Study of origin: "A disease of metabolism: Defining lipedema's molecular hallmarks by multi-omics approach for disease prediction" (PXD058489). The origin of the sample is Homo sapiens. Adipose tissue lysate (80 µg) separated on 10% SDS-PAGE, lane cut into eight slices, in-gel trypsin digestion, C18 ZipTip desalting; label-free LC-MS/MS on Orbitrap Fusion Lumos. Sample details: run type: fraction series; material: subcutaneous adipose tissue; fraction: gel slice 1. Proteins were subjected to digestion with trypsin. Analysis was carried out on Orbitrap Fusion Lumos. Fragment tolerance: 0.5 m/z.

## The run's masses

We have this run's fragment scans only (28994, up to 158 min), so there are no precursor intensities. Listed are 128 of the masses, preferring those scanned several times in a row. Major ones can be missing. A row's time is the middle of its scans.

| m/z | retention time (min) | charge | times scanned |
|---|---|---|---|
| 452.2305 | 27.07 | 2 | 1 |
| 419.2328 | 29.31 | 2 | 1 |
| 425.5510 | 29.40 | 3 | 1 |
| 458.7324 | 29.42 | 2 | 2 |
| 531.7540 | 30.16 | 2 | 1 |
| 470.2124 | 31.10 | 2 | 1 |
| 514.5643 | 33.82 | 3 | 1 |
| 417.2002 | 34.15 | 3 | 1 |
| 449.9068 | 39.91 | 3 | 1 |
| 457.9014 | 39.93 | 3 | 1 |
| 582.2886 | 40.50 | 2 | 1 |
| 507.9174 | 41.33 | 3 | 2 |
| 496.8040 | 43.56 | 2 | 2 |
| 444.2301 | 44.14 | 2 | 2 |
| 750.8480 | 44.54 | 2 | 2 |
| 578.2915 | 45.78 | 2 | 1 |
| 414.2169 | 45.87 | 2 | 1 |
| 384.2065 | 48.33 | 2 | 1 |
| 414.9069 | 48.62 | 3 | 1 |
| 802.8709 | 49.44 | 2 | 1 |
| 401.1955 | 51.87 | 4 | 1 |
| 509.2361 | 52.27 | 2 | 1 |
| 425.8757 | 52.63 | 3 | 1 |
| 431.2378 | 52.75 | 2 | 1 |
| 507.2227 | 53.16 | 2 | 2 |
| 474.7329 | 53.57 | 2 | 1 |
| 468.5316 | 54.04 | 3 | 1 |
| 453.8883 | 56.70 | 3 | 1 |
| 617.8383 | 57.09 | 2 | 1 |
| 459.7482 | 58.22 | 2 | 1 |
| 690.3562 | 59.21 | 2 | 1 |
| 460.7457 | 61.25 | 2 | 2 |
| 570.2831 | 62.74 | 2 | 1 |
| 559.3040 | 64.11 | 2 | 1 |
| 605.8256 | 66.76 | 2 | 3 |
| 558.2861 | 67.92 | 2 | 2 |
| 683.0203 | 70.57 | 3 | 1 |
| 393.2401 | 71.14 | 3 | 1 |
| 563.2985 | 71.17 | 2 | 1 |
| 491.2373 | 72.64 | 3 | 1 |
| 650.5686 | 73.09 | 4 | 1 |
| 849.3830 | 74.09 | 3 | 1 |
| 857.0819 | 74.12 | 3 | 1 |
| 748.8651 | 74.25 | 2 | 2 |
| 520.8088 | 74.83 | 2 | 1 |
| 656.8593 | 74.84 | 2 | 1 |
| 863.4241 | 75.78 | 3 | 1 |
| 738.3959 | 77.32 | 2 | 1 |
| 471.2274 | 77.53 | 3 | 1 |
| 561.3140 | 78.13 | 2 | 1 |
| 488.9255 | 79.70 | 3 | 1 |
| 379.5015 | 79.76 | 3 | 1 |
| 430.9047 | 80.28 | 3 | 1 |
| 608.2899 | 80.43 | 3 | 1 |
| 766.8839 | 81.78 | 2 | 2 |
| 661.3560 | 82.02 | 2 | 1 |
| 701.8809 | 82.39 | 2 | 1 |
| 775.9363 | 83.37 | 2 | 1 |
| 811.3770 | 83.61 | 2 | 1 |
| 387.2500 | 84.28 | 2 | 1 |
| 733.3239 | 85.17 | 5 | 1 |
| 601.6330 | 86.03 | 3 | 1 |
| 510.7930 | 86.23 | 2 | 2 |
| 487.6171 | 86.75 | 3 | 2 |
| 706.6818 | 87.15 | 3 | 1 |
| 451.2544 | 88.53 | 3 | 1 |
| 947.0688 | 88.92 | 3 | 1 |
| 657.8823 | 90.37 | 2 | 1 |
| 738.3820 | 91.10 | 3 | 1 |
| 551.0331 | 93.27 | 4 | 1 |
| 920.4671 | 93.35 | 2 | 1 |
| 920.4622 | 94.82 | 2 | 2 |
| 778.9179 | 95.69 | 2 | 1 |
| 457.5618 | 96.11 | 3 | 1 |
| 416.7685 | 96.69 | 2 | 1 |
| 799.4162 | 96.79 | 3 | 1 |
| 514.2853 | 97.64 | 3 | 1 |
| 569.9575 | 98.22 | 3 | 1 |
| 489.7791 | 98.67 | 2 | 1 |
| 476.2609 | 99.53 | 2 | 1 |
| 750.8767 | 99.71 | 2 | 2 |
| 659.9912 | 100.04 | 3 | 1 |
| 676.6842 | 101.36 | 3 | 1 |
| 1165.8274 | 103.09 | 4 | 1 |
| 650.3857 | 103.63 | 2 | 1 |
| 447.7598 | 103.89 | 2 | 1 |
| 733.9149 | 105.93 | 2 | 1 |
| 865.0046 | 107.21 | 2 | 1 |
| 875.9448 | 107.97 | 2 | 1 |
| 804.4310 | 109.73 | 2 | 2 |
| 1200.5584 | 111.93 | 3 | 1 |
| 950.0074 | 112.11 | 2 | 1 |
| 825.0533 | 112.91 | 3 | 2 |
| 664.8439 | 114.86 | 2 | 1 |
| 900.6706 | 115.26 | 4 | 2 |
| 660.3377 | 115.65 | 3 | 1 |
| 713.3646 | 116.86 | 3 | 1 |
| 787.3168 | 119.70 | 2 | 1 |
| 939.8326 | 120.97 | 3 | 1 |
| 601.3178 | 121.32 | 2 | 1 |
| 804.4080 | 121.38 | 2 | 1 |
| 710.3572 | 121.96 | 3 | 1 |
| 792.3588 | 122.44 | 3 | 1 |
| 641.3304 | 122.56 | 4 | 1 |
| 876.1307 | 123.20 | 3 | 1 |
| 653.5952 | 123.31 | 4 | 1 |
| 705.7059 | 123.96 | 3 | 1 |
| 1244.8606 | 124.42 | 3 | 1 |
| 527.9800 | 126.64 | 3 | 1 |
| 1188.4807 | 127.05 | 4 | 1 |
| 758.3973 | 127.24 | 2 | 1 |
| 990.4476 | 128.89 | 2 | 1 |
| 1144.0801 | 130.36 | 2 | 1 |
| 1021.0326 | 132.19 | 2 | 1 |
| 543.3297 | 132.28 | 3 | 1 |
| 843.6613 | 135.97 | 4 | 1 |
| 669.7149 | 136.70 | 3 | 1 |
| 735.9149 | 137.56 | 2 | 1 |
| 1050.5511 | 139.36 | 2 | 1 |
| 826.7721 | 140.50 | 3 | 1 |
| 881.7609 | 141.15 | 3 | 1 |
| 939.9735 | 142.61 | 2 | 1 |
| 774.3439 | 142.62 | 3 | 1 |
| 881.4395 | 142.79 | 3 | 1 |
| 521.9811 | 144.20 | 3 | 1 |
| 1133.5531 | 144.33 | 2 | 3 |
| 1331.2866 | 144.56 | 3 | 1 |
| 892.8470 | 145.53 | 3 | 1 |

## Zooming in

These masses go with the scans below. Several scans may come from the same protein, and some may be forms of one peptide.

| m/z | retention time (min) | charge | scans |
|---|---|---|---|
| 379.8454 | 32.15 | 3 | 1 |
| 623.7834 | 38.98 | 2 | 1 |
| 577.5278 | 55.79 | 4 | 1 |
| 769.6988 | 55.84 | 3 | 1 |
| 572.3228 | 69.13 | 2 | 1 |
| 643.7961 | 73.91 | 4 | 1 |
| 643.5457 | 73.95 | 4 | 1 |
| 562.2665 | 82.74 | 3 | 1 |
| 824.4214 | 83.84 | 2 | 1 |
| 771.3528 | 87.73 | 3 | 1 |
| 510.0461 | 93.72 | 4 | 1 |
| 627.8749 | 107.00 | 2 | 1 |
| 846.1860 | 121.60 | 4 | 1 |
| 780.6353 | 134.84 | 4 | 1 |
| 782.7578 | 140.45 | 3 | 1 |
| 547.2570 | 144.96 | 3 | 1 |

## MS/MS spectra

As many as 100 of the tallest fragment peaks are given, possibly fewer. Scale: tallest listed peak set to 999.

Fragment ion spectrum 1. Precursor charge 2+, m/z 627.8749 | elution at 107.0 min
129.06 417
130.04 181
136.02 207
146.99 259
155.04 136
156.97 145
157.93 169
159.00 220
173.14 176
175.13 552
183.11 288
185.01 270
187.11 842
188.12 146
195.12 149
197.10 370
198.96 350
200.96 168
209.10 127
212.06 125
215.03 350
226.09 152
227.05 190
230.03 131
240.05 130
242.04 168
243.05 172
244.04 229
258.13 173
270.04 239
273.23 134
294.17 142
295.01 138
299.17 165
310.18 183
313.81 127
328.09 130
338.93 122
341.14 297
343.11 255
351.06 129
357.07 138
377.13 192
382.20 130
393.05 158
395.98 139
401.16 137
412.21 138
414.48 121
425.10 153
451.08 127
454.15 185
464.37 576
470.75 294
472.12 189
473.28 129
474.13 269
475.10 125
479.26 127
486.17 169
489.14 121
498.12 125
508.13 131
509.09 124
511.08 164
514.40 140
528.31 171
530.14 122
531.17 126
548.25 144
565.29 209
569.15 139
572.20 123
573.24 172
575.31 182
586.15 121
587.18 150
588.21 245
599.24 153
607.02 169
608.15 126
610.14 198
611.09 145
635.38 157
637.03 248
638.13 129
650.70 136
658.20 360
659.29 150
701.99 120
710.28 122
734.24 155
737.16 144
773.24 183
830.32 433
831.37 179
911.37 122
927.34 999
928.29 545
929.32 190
Candidate: LTLPGDKNRLK (confidence 40%); VDIPSLIQTIR (confidence 10%)
Different peptides fit this precursor.
Annotation, assuming the first: 129.06 (y1-H2O), 146.99 (y1), 187.11 (a2), 215.03 (b2), 242.04 (y2-H2O), 243.05 (y2-NH3), 328.09 (b3), 425.10 (b4), 464.37 (y8 2+), 530.14 (y4), 658.20 (y5), 659.29 (y5 iso1), 773.24 (y6), 830.32 (y7), 831.37 (y7 iso1), 927.34 (y8), 928.29 (y8 iso1)

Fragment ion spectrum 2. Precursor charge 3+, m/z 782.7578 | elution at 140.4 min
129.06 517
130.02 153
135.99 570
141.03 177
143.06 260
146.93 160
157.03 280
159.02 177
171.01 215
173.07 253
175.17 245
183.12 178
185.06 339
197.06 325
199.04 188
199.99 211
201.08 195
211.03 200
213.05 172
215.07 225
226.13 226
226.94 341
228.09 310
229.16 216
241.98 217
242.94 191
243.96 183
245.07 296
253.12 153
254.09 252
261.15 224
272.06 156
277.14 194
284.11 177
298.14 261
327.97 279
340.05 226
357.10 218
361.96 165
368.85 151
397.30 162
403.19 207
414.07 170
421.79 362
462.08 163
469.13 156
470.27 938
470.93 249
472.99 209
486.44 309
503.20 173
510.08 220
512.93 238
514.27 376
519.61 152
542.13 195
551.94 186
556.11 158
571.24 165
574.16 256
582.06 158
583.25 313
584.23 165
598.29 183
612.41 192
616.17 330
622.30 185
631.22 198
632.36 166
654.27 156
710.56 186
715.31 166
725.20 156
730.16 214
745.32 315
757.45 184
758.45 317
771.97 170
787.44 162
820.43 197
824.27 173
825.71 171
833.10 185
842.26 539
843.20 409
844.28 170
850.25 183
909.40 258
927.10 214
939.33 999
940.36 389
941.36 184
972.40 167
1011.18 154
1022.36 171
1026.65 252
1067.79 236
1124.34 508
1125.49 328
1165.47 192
Candidate: MKIPFTDIYIGGAPPEILQSR (confidence 98%)
Annotation: 135.99 (immonium Y), 241.98 (b2-H2O), 421.79 (y7 2+), 470.27 (b4 or y8 2+), 503.20 (y4), 616.17 (y5), 745.32 (y6), 757.45 (y14 2+), 824.27 (y7-H2O), 842.26 (y7), 939.33 (y8), 940.36 (y8 iso1), 1124.34 (y11), 1125.49 (y11 iso1)

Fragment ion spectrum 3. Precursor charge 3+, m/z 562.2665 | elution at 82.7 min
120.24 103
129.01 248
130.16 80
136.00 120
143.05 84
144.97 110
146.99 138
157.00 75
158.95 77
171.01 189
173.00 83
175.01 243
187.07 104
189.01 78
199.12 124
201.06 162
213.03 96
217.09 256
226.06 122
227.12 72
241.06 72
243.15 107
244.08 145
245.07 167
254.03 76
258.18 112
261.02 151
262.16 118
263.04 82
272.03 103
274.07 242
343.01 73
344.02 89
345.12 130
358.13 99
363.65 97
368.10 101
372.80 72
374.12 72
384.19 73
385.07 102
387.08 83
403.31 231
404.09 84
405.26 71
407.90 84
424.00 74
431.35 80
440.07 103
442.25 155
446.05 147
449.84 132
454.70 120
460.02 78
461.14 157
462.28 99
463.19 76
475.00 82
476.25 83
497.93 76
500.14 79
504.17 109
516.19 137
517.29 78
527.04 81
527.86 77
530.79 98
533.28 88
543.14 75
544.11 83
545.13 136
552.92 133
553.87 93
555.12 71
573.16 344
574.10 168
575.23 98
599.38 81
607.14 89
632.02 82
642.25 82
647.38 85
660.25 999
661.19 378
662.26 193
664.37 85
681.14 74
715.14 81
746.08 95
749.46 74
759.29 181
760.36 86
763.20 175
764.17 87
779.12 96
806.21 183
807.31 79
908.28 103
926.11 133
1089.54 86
Candidate: TDKDM[+15.9949]DGFVSGLEVR (confidence 99%)
Annotation: 157.00 (y1-H2O), 173.00 (b3 2+), 175.01 (y1), 189.01 (a2), 274.07 (y2), 345.12 (b3), 385.07 (y3-H2O), 460.02 (b4), 516.19 (y4), 573.16 (y5), 574.10 (y5 iso1), 607.14 (b5), 642.25 (y6-H2O or b12 2+), 660.25 (y6), 661.19 (y6 iso1), 759.29 (y7), 760.36 (y7 iso1), 779.12 (b7), 908.28 (b8-H2O)

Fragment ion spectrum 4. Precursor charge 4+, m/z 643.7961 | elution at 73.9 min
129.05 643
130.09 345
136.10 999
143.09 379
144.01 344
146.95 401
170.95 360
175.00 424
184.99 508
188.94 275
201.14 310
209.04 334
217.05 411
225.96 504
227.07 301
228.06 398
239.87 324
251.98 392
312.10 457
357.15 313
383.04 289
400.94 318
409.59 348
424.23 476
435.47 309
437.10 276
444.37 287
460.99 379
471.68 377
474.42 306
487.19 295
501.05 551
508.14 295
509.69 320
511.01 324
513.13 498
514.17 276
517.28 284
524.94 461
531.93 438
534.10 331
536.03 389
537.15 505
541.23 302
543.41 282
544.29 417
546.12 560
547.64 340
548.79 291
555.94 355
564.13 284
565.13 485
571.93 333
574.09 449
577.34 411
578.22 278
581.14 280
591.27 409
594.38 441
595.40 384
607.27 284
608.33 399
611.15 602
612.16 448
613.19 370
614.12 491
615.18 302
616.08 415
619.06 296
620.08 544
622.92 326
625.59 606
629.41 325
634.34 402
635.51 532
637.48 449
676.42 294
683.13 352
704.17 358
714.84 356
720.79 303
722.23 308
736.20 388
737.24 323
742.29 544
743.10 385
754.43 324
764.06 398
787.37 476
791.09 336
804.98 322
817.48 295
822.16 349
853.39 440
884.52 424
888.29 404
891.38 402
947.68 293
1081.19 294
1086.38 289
Candidate: ESMDTINHASQLVEQAHDM[+15.9949]RDK selected as M+1 (confidence 99%)
Annotation: 146.95 (y1), 188.94 (a2), 217.05 (b2), 564.13 (b5), 565.13 (y4), 817.48 (y6), 888.29 (y7), 1086.38 (b10)

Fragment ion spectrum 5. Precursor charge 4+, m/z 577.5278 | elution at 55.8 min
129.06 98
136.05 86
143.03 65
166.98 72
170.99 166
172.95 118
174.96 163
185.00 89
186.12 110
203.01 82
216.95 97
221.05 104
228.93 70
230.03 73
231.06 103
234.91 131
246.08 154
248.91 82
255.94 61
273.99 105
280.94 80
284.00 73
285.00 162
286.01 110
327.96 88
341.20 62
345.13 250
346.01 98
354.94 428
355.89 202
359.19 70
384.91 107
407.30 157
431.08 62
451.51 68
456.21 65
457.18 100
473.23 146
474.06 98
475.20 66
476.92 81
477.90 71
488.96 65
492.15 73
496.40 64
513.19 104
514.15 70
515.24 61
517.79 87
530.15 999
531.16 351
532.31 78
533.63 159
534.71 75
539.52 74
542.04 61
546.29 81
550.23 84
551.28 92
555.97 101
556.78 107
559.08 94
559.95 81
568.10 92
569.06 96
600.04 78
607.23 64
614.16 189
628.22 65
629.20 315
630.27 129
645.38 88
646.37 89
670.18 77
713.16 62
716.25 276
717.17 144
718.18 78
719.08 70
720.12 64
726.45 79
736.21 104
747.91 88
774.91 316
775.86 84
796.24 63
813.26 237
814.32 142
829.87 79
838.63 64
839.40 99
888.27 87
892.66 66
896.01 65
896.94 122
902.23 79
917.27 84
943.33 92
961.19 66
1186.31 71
Candidate: IGN[+0.9840]TEDGAPHKEDEPSVGQVAR (confidence 30%); IGNTEDGAPHKEDEPSVGQ[+0.9840]VAR (confidence 20%); IGNTEDGAPHKEDEPSVGQVAR selected as M+1 (confidence 5%)
Annotation, assuming the first: 143.03 (a2), 170.99 (b2), 172.95 (y3 2+), 174.96 (y1), 246.08 (y2), 345.13 (y3), 407.30 (y8 2+), 473.23 (y4), 513.19 (y5-NH3), 530.15 (y5), 531.16 (y5 iso1), 629.20 (y6), 630.27 (y6 iso1), 670.18 (b7-H2O), 716.25 (y7), 717.17 (y7 iso1), 747.91 (b14 2+), 774.91 (y14 2+), 813.26 (y8), 814.32 (y8 iso1), 1186.31 (y11)

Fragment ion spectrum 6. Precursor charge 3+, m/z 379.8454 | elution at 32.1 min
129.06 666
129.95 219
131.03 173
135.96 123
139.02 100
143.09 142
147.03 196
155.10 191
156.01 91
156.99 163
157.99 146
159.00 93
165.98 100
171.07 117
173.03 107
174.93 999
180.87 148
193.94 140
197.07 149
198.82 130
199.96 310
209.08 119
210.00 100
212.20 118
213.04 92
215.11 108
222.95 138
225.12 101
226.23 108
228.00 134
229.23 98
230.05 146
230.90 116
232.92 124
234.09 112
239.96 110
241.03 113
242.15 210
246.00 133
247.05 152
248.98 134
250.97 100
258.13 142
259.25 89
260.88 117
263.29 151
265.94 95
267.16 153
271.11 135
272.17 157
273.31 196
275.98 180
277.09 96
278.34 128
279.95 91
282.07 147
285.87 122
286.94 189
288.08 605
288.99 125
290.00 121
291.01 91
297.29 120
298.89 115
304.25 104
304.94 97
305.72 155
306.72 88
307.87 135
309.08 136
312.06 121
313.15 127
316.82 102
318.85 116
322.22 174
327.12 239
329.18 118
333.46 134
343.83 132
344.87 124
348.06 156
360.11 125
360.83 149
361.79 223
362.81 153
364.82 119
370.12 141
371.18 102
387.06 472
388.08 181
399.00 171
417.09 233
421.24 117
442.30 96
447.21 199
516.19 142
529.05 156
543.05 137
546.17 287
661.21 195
Candidate: M[+15.9949]DKSNEELR (confidence 95%)
Annotation: 174.93 (y1), 288.08 (y2), 417.09 (y3), 546.17 (y4)

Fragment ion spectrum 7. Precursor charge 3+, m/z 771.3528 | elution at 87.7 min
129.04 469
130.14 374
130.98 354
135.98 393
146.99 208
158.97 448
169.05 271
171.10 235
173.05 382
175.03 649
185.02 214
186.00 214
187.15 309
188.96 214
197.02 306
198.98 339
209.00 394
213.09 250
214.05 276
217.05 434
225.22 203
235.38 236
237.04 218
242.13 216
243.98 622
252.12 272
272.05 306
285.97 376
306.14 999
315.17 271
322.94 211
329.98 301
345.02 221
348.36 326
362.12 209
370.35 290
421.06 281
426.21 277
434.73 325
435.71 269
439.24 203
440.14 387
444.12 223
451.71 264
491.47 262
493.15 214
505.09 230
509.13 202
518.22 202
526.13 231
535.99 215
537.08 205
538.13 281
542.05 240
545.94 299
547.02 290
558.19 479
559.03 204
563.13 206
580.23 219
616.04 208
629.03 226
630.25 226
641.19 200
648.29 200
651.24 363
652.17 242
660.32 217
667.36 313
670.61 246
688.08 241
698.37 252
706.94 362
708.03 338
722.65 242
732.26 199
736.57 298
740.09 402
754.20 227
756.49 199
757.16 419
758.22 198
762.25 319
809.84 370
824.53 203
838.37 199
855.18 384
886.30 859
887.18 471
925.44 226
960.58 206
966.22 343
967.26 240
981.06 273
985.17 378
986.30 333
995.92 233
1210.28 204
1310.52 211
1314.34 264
Candidate: ESMDTINHASQLVEQAHDMR (confidence 99%)
Annotation: 175.03 (y1), 188.96 (a2), 198.98 (b2-H2O), 217.05 (b2), 306.14 (y2), 315.17 (y5 2+), 421.06 (y3), 493.15 (y8 2+), 558.19 (y4), 559.03 (y4 iso1), 757.16 (y6), 758.22 (y6 iso1), 886.30 (y7), 887.18 (y7 iso1), 925.44 (y16 2+)

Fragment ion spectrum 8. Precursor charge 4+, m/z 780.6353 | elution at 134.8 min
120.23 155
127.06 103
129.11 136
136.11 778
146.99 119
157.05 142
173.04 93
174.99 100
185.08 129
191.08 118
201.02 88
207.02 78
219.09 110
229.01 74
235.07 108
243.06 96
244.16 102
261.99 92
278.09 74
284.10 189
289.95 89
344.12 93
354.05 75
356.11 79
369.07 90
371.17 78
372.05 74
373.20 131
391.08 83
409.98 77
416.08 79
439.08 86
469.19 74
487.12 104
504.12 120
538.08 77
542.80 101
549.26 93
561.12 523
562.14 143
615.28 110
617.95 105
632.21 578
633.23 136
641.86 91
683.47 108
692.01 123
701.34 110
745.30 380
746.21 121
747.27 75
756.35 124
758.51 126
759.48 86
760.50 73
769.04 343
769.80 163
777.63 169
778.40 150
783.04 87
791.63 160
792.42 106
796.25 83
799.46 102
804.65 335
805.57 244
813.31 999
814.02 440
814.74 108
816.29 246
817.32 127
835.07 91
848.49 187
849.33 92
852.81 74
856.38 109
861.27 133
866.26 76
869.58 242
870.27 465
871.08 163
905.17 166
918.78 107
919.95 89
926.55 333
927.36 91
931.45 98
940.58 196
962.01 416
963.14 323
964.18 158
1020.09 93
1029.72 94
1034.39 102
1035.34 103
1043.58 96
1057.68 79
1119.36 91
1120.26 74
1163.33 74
Candidate: TAQEGDHGSHVYTK[+43.0058]ALLAYAFALAGNQDK (confidence 85%)
Annotation: 136.11 (immonium Y), 146.99 (y1), 173.04 (b2), 261.99 (y2), 469.19 (b5-H2O), 487.12 (b5), 504.12 (y4), 561.12 (y5), 562.14 (y5 iso1), 632.21 (y6), 633.23 (y6 iso1), 641.86 (b12 2+ or b18 3+), 745.30 (y7), 746.21 (y7 iso1), 796.25 (b8), 813.31 (b15 2+), 816.29 (y8), 817.32 (y8 iso1), 866.26 (b9-NH3), 870.27 (b16 2+), 926.55 (b17 2+), 962.01 (b18 2+), 1034.39 (y10), 1043.58 (b19 2+), 1119.36 (b11), 1120.26 (b11 iso1)

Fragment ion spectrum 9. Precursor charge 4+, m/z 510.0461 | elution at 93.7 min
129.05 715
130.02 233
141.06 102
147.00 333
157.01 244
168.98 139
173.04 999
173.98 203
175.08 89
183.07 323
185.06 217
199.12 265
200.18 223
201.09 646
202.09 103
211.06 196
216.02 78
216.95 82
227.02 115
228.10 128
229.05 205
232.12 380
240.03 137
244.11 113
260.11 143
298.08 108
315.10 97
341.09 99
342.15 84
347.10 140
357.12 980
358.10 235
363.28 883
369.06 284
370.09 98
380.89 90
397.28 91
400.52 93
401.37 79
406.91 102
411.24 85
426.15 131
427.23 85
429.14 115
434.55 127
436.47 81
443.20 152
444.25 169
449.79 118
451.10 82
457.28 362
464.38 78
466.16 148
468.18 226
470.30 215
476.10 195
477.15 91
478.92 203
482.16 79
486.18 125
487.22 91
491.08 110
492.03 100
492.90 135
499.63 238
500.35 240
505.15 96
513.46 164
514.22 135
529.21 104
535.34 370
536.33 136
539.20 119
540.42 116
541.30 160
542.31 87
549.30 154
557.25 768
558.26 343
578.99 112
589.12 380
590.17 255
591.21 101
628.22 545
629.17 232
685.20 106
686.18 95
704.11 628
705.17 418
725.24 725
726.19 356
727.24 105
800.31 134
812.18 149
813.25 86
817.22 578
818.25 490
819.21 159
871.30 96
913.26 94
Candidate: KVSEIKDILAQSPAAEPLK (confidence 99%)
Annotation: 129.05 (y1-H2O), 147.00 (y1), 211.06 (b2-NH3), 228.10 (b2), 260.11 (y2), 298.08 (b3-NH3), 315.10 (b3), 357.12 (y3), 358.10 (y3 iso1), 363.28 (y7 2+), 426.15 (b4-H2O), 457.28 (b8 2+), 468.18 (y4-H2O), 486.18 (y4), 539.20 (b5-H2O or y5-H2O), 549.30 (b10 2+), 557.25 (y5 or b5), 628.22 (y6), 629.17 (y6 iso1), 725.24 (y7), 726.19 (y7 iso1), 800.31 (b7)

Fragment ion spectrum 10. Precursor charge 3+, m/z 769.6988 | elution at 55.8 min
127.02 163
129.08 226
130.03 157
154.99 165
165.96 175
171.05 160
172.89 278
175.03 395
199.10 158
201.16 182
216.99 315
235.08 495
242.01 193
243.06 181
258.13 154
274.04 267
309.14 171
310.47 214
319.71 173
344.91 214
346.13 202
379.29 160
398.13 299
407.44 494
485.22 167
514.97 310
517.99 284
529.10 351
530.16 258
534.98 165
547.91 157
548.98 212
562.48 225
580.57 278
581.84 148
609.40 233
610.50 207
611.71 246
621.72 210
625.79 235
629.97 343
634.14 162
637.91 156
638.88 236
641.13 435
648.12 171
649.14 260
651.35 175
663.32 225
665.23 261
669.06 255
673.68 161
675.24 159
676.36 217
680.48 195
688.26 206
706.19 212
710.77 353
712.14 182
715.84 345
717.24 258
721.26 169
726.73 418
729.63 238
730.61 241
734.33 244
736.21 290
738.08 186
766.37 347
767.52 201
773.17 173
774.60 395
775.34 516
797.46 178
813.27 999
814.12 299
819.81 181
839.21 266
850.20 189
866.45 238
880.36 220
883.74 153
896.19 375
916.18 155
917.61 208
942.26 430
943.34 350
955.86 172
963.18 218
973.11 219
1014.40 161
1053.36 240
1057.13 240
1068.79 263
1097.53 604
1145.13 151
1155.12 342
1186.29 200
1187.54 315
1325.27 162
Candidate: IGN[+0.9840]TEDGAPHKEDEPSVGQVAR (confidence 95%)
Annotation: 171.05 (b2), 175.03 (y1), 407.44 (y8 2+), 529.10 (y10 2+), 625.79 (b12 2+), 641.13 (y18 3+), 726.73 (y13 2+), 775.34 (y14 2+), 813.27 (y8), 814.12 (y8 iso1), 839.21 (b9-NH3 or y16 2+), 896.19 (y17 2+), 942.26 (y9), 1068.79 (y20 2+), 1097.53 (y21 2+), 1186.29 (y11)

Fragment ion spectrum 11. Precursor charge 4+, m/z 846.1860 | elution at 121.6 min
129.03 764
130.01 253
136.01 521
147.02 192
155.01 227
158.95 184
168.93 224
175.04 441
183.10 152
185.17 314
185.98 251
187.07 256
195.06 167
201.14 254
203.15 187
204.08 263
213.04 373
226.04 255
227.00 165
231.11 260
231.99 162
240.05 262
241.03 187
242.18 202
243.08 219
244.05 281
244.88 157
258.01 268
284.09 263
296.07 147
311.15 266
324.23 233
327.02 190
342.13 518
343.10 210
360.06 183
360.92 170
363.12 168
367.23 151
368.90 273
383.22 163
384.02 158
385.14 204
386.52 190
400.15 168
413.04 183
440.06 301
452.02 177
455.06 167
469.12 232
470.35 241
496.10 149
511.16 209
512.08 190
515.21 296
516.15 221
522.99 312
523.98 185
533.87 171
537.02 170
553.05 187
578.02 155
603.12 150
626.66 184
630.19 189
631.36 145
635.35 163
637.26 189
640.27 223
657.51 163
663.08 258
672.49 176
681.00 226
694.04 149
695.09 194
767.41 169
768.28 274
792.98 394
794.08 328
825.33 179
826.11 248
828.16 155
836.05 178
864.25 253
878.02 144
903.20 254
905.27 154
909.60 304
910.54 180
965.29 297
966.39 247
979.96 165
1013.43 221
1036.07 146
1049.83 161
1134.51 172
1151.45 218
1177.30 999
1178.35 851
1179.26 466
Candidate: ETELPAAAEPGAENALTLQGLKPDTAYDLQVR (confidence 90%)
Annotation: 136.01 (immonium Y), 175.04 (y1), 213.04 (b2-H2O), 360.06 (b3), 455.06 (b4-H2O), 515.21 (y4), 630.19 (y5), 792.98 (y6), 864.25 (y7), 909.60 (y16 2+), 965.29 (y8), 1151.45 (b23 2+), 1177.30 (y10), 1178.35 (y10 iso1)

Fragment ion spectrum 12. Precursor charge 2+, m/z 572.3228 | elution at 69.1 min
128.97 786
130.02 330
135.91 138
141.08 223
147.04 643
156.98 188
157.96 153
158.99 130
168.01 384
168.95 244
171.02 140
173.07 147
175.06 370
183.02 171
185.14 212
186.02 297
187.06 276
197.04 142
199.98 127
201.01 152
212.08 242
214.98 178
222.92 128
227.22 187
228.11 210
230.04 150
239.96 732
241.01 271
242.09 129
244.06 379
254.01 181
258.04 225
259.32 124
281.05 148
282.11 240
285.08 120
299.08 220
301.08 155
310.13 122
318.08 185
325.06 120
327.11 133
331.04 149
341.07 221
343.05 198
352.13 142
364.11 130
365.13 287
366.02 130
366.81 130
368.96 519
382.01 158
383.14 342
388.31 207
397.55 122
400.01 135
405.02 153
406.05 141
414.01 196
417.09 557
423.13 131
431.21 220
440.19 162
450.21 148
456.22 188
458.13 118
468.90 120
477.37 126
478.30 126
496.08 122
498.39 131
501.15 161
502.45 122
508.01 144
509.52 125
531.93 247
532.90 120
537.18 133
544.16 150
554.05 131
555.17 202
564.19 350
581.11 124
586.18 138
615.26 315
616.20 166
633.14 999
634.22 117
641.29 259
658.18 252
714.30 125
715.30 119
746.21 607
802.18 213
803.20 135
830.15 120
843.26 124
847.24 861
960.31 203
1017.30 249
Candidate: KKGAEEEKPK (confidence 70%)
Annotation: 128.97 (y1-H2O), 147.04 (y1), 244.06 (y2), 501.15 (y4), 564.19 (prec-NH3 2+)

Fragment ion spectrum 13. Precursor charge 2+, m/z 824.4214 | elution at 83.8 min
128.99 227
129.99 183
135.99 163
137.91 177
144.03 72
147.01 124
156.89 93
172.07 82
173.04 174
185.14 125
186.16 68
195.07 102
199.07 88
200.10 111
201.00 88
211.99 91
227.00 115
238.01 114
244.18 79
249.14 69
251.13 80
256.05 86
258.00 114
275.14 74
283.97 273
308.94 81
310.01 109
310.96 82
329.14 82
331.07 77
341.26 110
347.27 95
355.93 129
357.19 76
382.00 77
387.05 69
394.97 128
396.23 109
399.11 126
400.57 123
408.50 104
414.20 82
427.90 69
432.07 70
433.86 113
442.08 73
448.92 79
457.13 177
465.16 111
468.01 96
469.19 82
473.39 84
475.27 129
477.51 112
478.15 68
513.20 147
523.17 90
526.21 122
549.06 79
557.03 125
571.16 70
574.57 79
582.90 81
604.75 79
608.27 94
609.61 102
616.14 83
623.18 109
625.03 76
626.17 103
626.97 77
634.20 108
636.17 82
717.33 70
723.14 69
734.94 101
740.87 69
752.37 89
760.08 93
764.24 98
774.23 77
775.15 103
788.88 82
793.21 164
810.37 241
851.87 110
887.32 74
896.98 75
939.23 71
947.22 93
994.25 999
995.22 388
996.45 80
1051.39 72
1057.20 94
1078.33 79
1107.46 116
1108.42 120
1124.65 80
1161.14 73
Candidate: GPEGSLLPSPPPSQER (confidence 99%)
Annotation: 256.05 (a3), 283.97 (b3), 427.90 (b5), 432.07 (y3), 513.20 (a6), 523.17 (b6-H2O), 616.14 (y5), 626.17 (a7), 636.17 (b7-H2O), 810.37 (y7), 994.25 (y9), 995.22 (y9 iso1), 1107.46 (y10)

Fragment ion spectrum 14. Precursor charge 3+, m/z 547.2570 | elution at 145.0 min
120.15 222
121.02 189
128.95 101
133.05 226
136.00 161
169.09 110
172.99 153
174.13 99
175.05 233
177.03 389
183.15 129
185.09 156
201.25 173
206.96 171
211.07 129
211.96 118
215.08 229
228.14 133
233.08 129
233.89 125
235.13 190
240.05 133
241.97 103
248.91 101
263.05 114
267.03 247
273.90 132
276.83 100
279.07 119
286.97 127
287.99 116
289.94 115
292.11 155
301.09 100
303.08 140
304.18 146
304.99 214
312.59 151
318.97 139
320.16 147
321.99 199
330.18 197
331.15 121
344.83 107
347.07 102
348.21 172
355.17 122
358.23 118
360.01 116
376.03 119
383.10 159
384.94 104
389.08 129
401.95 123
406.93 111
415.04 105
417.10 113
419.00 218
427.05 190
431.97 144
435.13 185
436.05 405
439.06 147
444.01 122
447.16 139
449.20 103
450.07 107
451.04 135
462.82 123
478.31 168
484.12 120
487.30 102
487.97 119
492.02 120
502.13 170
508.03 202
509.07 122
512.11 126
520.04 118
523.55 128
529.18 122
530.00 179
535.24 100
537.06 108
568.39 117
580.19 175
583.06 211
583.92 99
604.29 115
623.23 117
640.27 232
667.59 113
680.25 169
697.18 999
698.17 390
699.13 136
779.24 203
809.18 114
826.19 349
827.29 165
Candidate: ISFFDGFEGGFNFR (confidence 99%)
Annotation: 172.99 (a2), 175.05 (y1), 321.99 (y2), 436.05 (y3), 487.30 (y8 2+), 529.18 (b10 2+), 583.06 (y4), 583.92 (y4 iso1), 640.27 (y5), 697.18 (y6), 698.17 (y6 iso1), 826.19 (y7), 827.29 (y7 iso1)

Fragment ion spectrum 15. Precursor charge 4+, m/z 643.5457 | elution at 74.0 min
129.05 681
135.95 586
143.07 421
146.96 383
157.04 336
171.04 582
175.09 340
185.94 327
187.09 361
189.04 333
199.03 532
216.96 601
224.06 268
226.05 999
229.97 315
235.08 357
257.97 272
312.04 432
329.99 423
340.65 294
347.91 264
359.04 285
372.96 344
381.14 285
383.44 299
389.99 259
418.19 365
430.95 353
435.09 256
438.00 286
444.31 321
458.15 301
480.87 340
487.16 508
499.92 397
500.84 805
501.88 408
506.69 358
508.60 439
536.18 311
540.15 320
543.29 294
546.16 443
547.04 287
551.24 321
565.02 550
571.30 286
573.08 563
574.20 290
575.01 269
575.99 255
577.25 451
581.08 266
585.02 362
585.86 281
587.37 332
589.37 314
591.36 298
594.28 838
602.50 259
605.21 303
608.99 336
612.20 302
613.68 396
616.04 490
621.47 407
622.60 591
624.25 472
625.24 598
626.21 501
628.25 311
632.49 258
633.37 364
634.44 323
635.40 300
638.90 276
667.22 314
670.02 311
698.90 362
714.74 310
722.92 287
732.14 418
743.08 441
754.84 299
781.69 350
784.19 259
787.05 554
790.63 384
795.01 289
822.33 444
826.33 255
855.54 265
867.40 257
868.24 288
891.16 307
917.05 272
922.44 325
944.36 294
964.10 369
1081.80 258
Candidate: ESMDTINHASQLVEQAHDM[+15.9949]RDK (confidence 99%)
Annotation: 146.96 (y1), 189.04 (a2), 216.96 (b2), 340.65 (y5 2+), 418.19 (y3), 435.09 (a4), 632.49 (y16 3+), 787.05 (y13 2+), 822.33 (y14 2+), 891.16 (y15 2+)

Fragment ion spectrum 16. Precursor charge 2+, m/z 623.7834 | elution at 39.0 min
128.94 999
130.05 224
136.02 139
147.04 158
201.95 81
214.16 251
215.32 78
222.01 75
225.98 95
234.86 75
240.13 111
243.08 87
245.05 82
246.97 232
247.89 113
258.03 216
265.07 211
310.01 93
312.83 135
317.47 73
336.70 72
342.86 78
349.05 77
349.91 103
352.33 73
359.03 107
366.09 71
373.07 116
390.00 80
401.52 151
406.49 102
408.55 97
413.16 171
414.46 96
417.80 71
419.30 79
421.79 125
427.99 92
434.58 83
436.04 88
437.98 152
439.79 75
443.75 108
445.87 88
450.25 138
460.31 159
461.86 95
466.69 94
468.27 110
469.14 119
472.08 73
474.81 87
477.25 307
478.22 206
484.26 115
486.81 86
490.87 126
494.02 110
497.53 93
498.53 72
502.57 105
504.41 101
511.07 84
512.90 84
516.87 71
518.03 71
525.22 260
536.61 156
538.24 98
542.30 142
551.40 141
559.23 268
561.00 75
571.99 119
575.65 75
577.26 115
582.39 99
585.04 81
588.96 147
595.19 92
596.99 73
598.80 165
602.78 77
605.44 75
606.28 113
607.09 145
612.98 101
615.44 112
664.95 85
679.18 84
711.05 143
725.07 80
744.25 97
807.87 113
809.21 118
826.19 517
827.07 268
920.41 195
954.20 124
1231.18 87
Candidate: EYKDSFSNEK (confidence 99%)
Annotation: 128.94 (y1-H2O), 136.02 (immonium Y), 147.04 (y1), 265.07 (a2), 373.07 (y3-NH3), 390.00 (y3), 477.25 (y4), 559.23 (y9 2+), 606.28 (b5-NH3 or y5-H2O), 826.19 (y7), 827.07 (y7 iso1), 954.20 (y8 or b8-NH3)

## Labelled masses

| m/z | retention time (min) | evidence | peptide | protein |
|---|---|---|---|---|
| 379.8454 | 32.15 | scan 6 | M[+15.9949]DKSNEELR | LAMB1 |
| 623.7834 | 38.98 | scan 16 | EYKDSFSNEK | ATRN |
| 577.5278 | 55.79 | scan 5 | IGN[+0.9840]TEDGAPHKEDEPSVGQVAR (only a guess) | UBE2O, if the peptide is right |
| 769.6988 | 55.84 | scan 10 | IGN[+0.9840]TEDGAPHKEDEPSVGQVAR | UBE2O |
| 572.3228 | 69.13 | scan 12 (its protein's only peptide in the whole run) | KKGAEEEKPK (uncertain) | DDX12P (or a close relative), if the peptide is right (rests on one peptide) |
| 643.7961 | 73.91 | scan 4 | ESMDTINHASQLVEQAHDM[+15.9949]RDK selected as M+1 | LAMA4 |
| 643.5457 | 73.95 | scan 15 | ESMDTINHASQLVEQAHDM[+15.9949]RDK | LAMA4 |
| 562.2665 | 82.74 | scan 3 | TDKDM[+15.9949]DGFVSGLEVR | EPS15 |
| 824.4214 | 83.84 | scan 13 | GPEGSLLPSPPPSQER | TACC2 |
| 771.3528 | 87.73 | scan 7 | ESMDTINHASQLVEQAHDMR | LAMA4 |
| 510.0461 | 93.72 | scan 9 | KVSEIKDILAQSPAAEPLK | LAMB1 |
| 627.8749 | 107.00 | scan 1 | LTLPGDKNRLK (only a guess) | - |
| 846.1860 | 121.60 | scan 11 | ETELPAAAEPGAENALTLQGLKPDTAYDLQVR | PTPRS |
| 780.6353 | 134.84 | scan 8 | TAQEGDHGSHVYTK[+43.0058]ALLAYAFALAGNQDK | A2M |
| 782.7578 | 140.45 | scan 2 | MKIPFTDIYIGGAPPEILQSR | LAMA4 |
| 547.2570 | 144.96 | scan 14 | ISFFDGFEGGFNFR | LAMA4 |

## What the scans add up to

- Scans 2, 4, 7, 14 and 15: 4 peptides of Laminin subunit alpha-4 (LAMA4, Q16363). These scans cover residues 373-394, 1166-1186 and 1251-1264 of its 1823 residues.
- Scans 6 and 9: 2 peptides of Laminin subunit beta-1 (LAMB1, P07942). These scans cover residues 1226-1244 and 1493-1501 of its 1786 residues.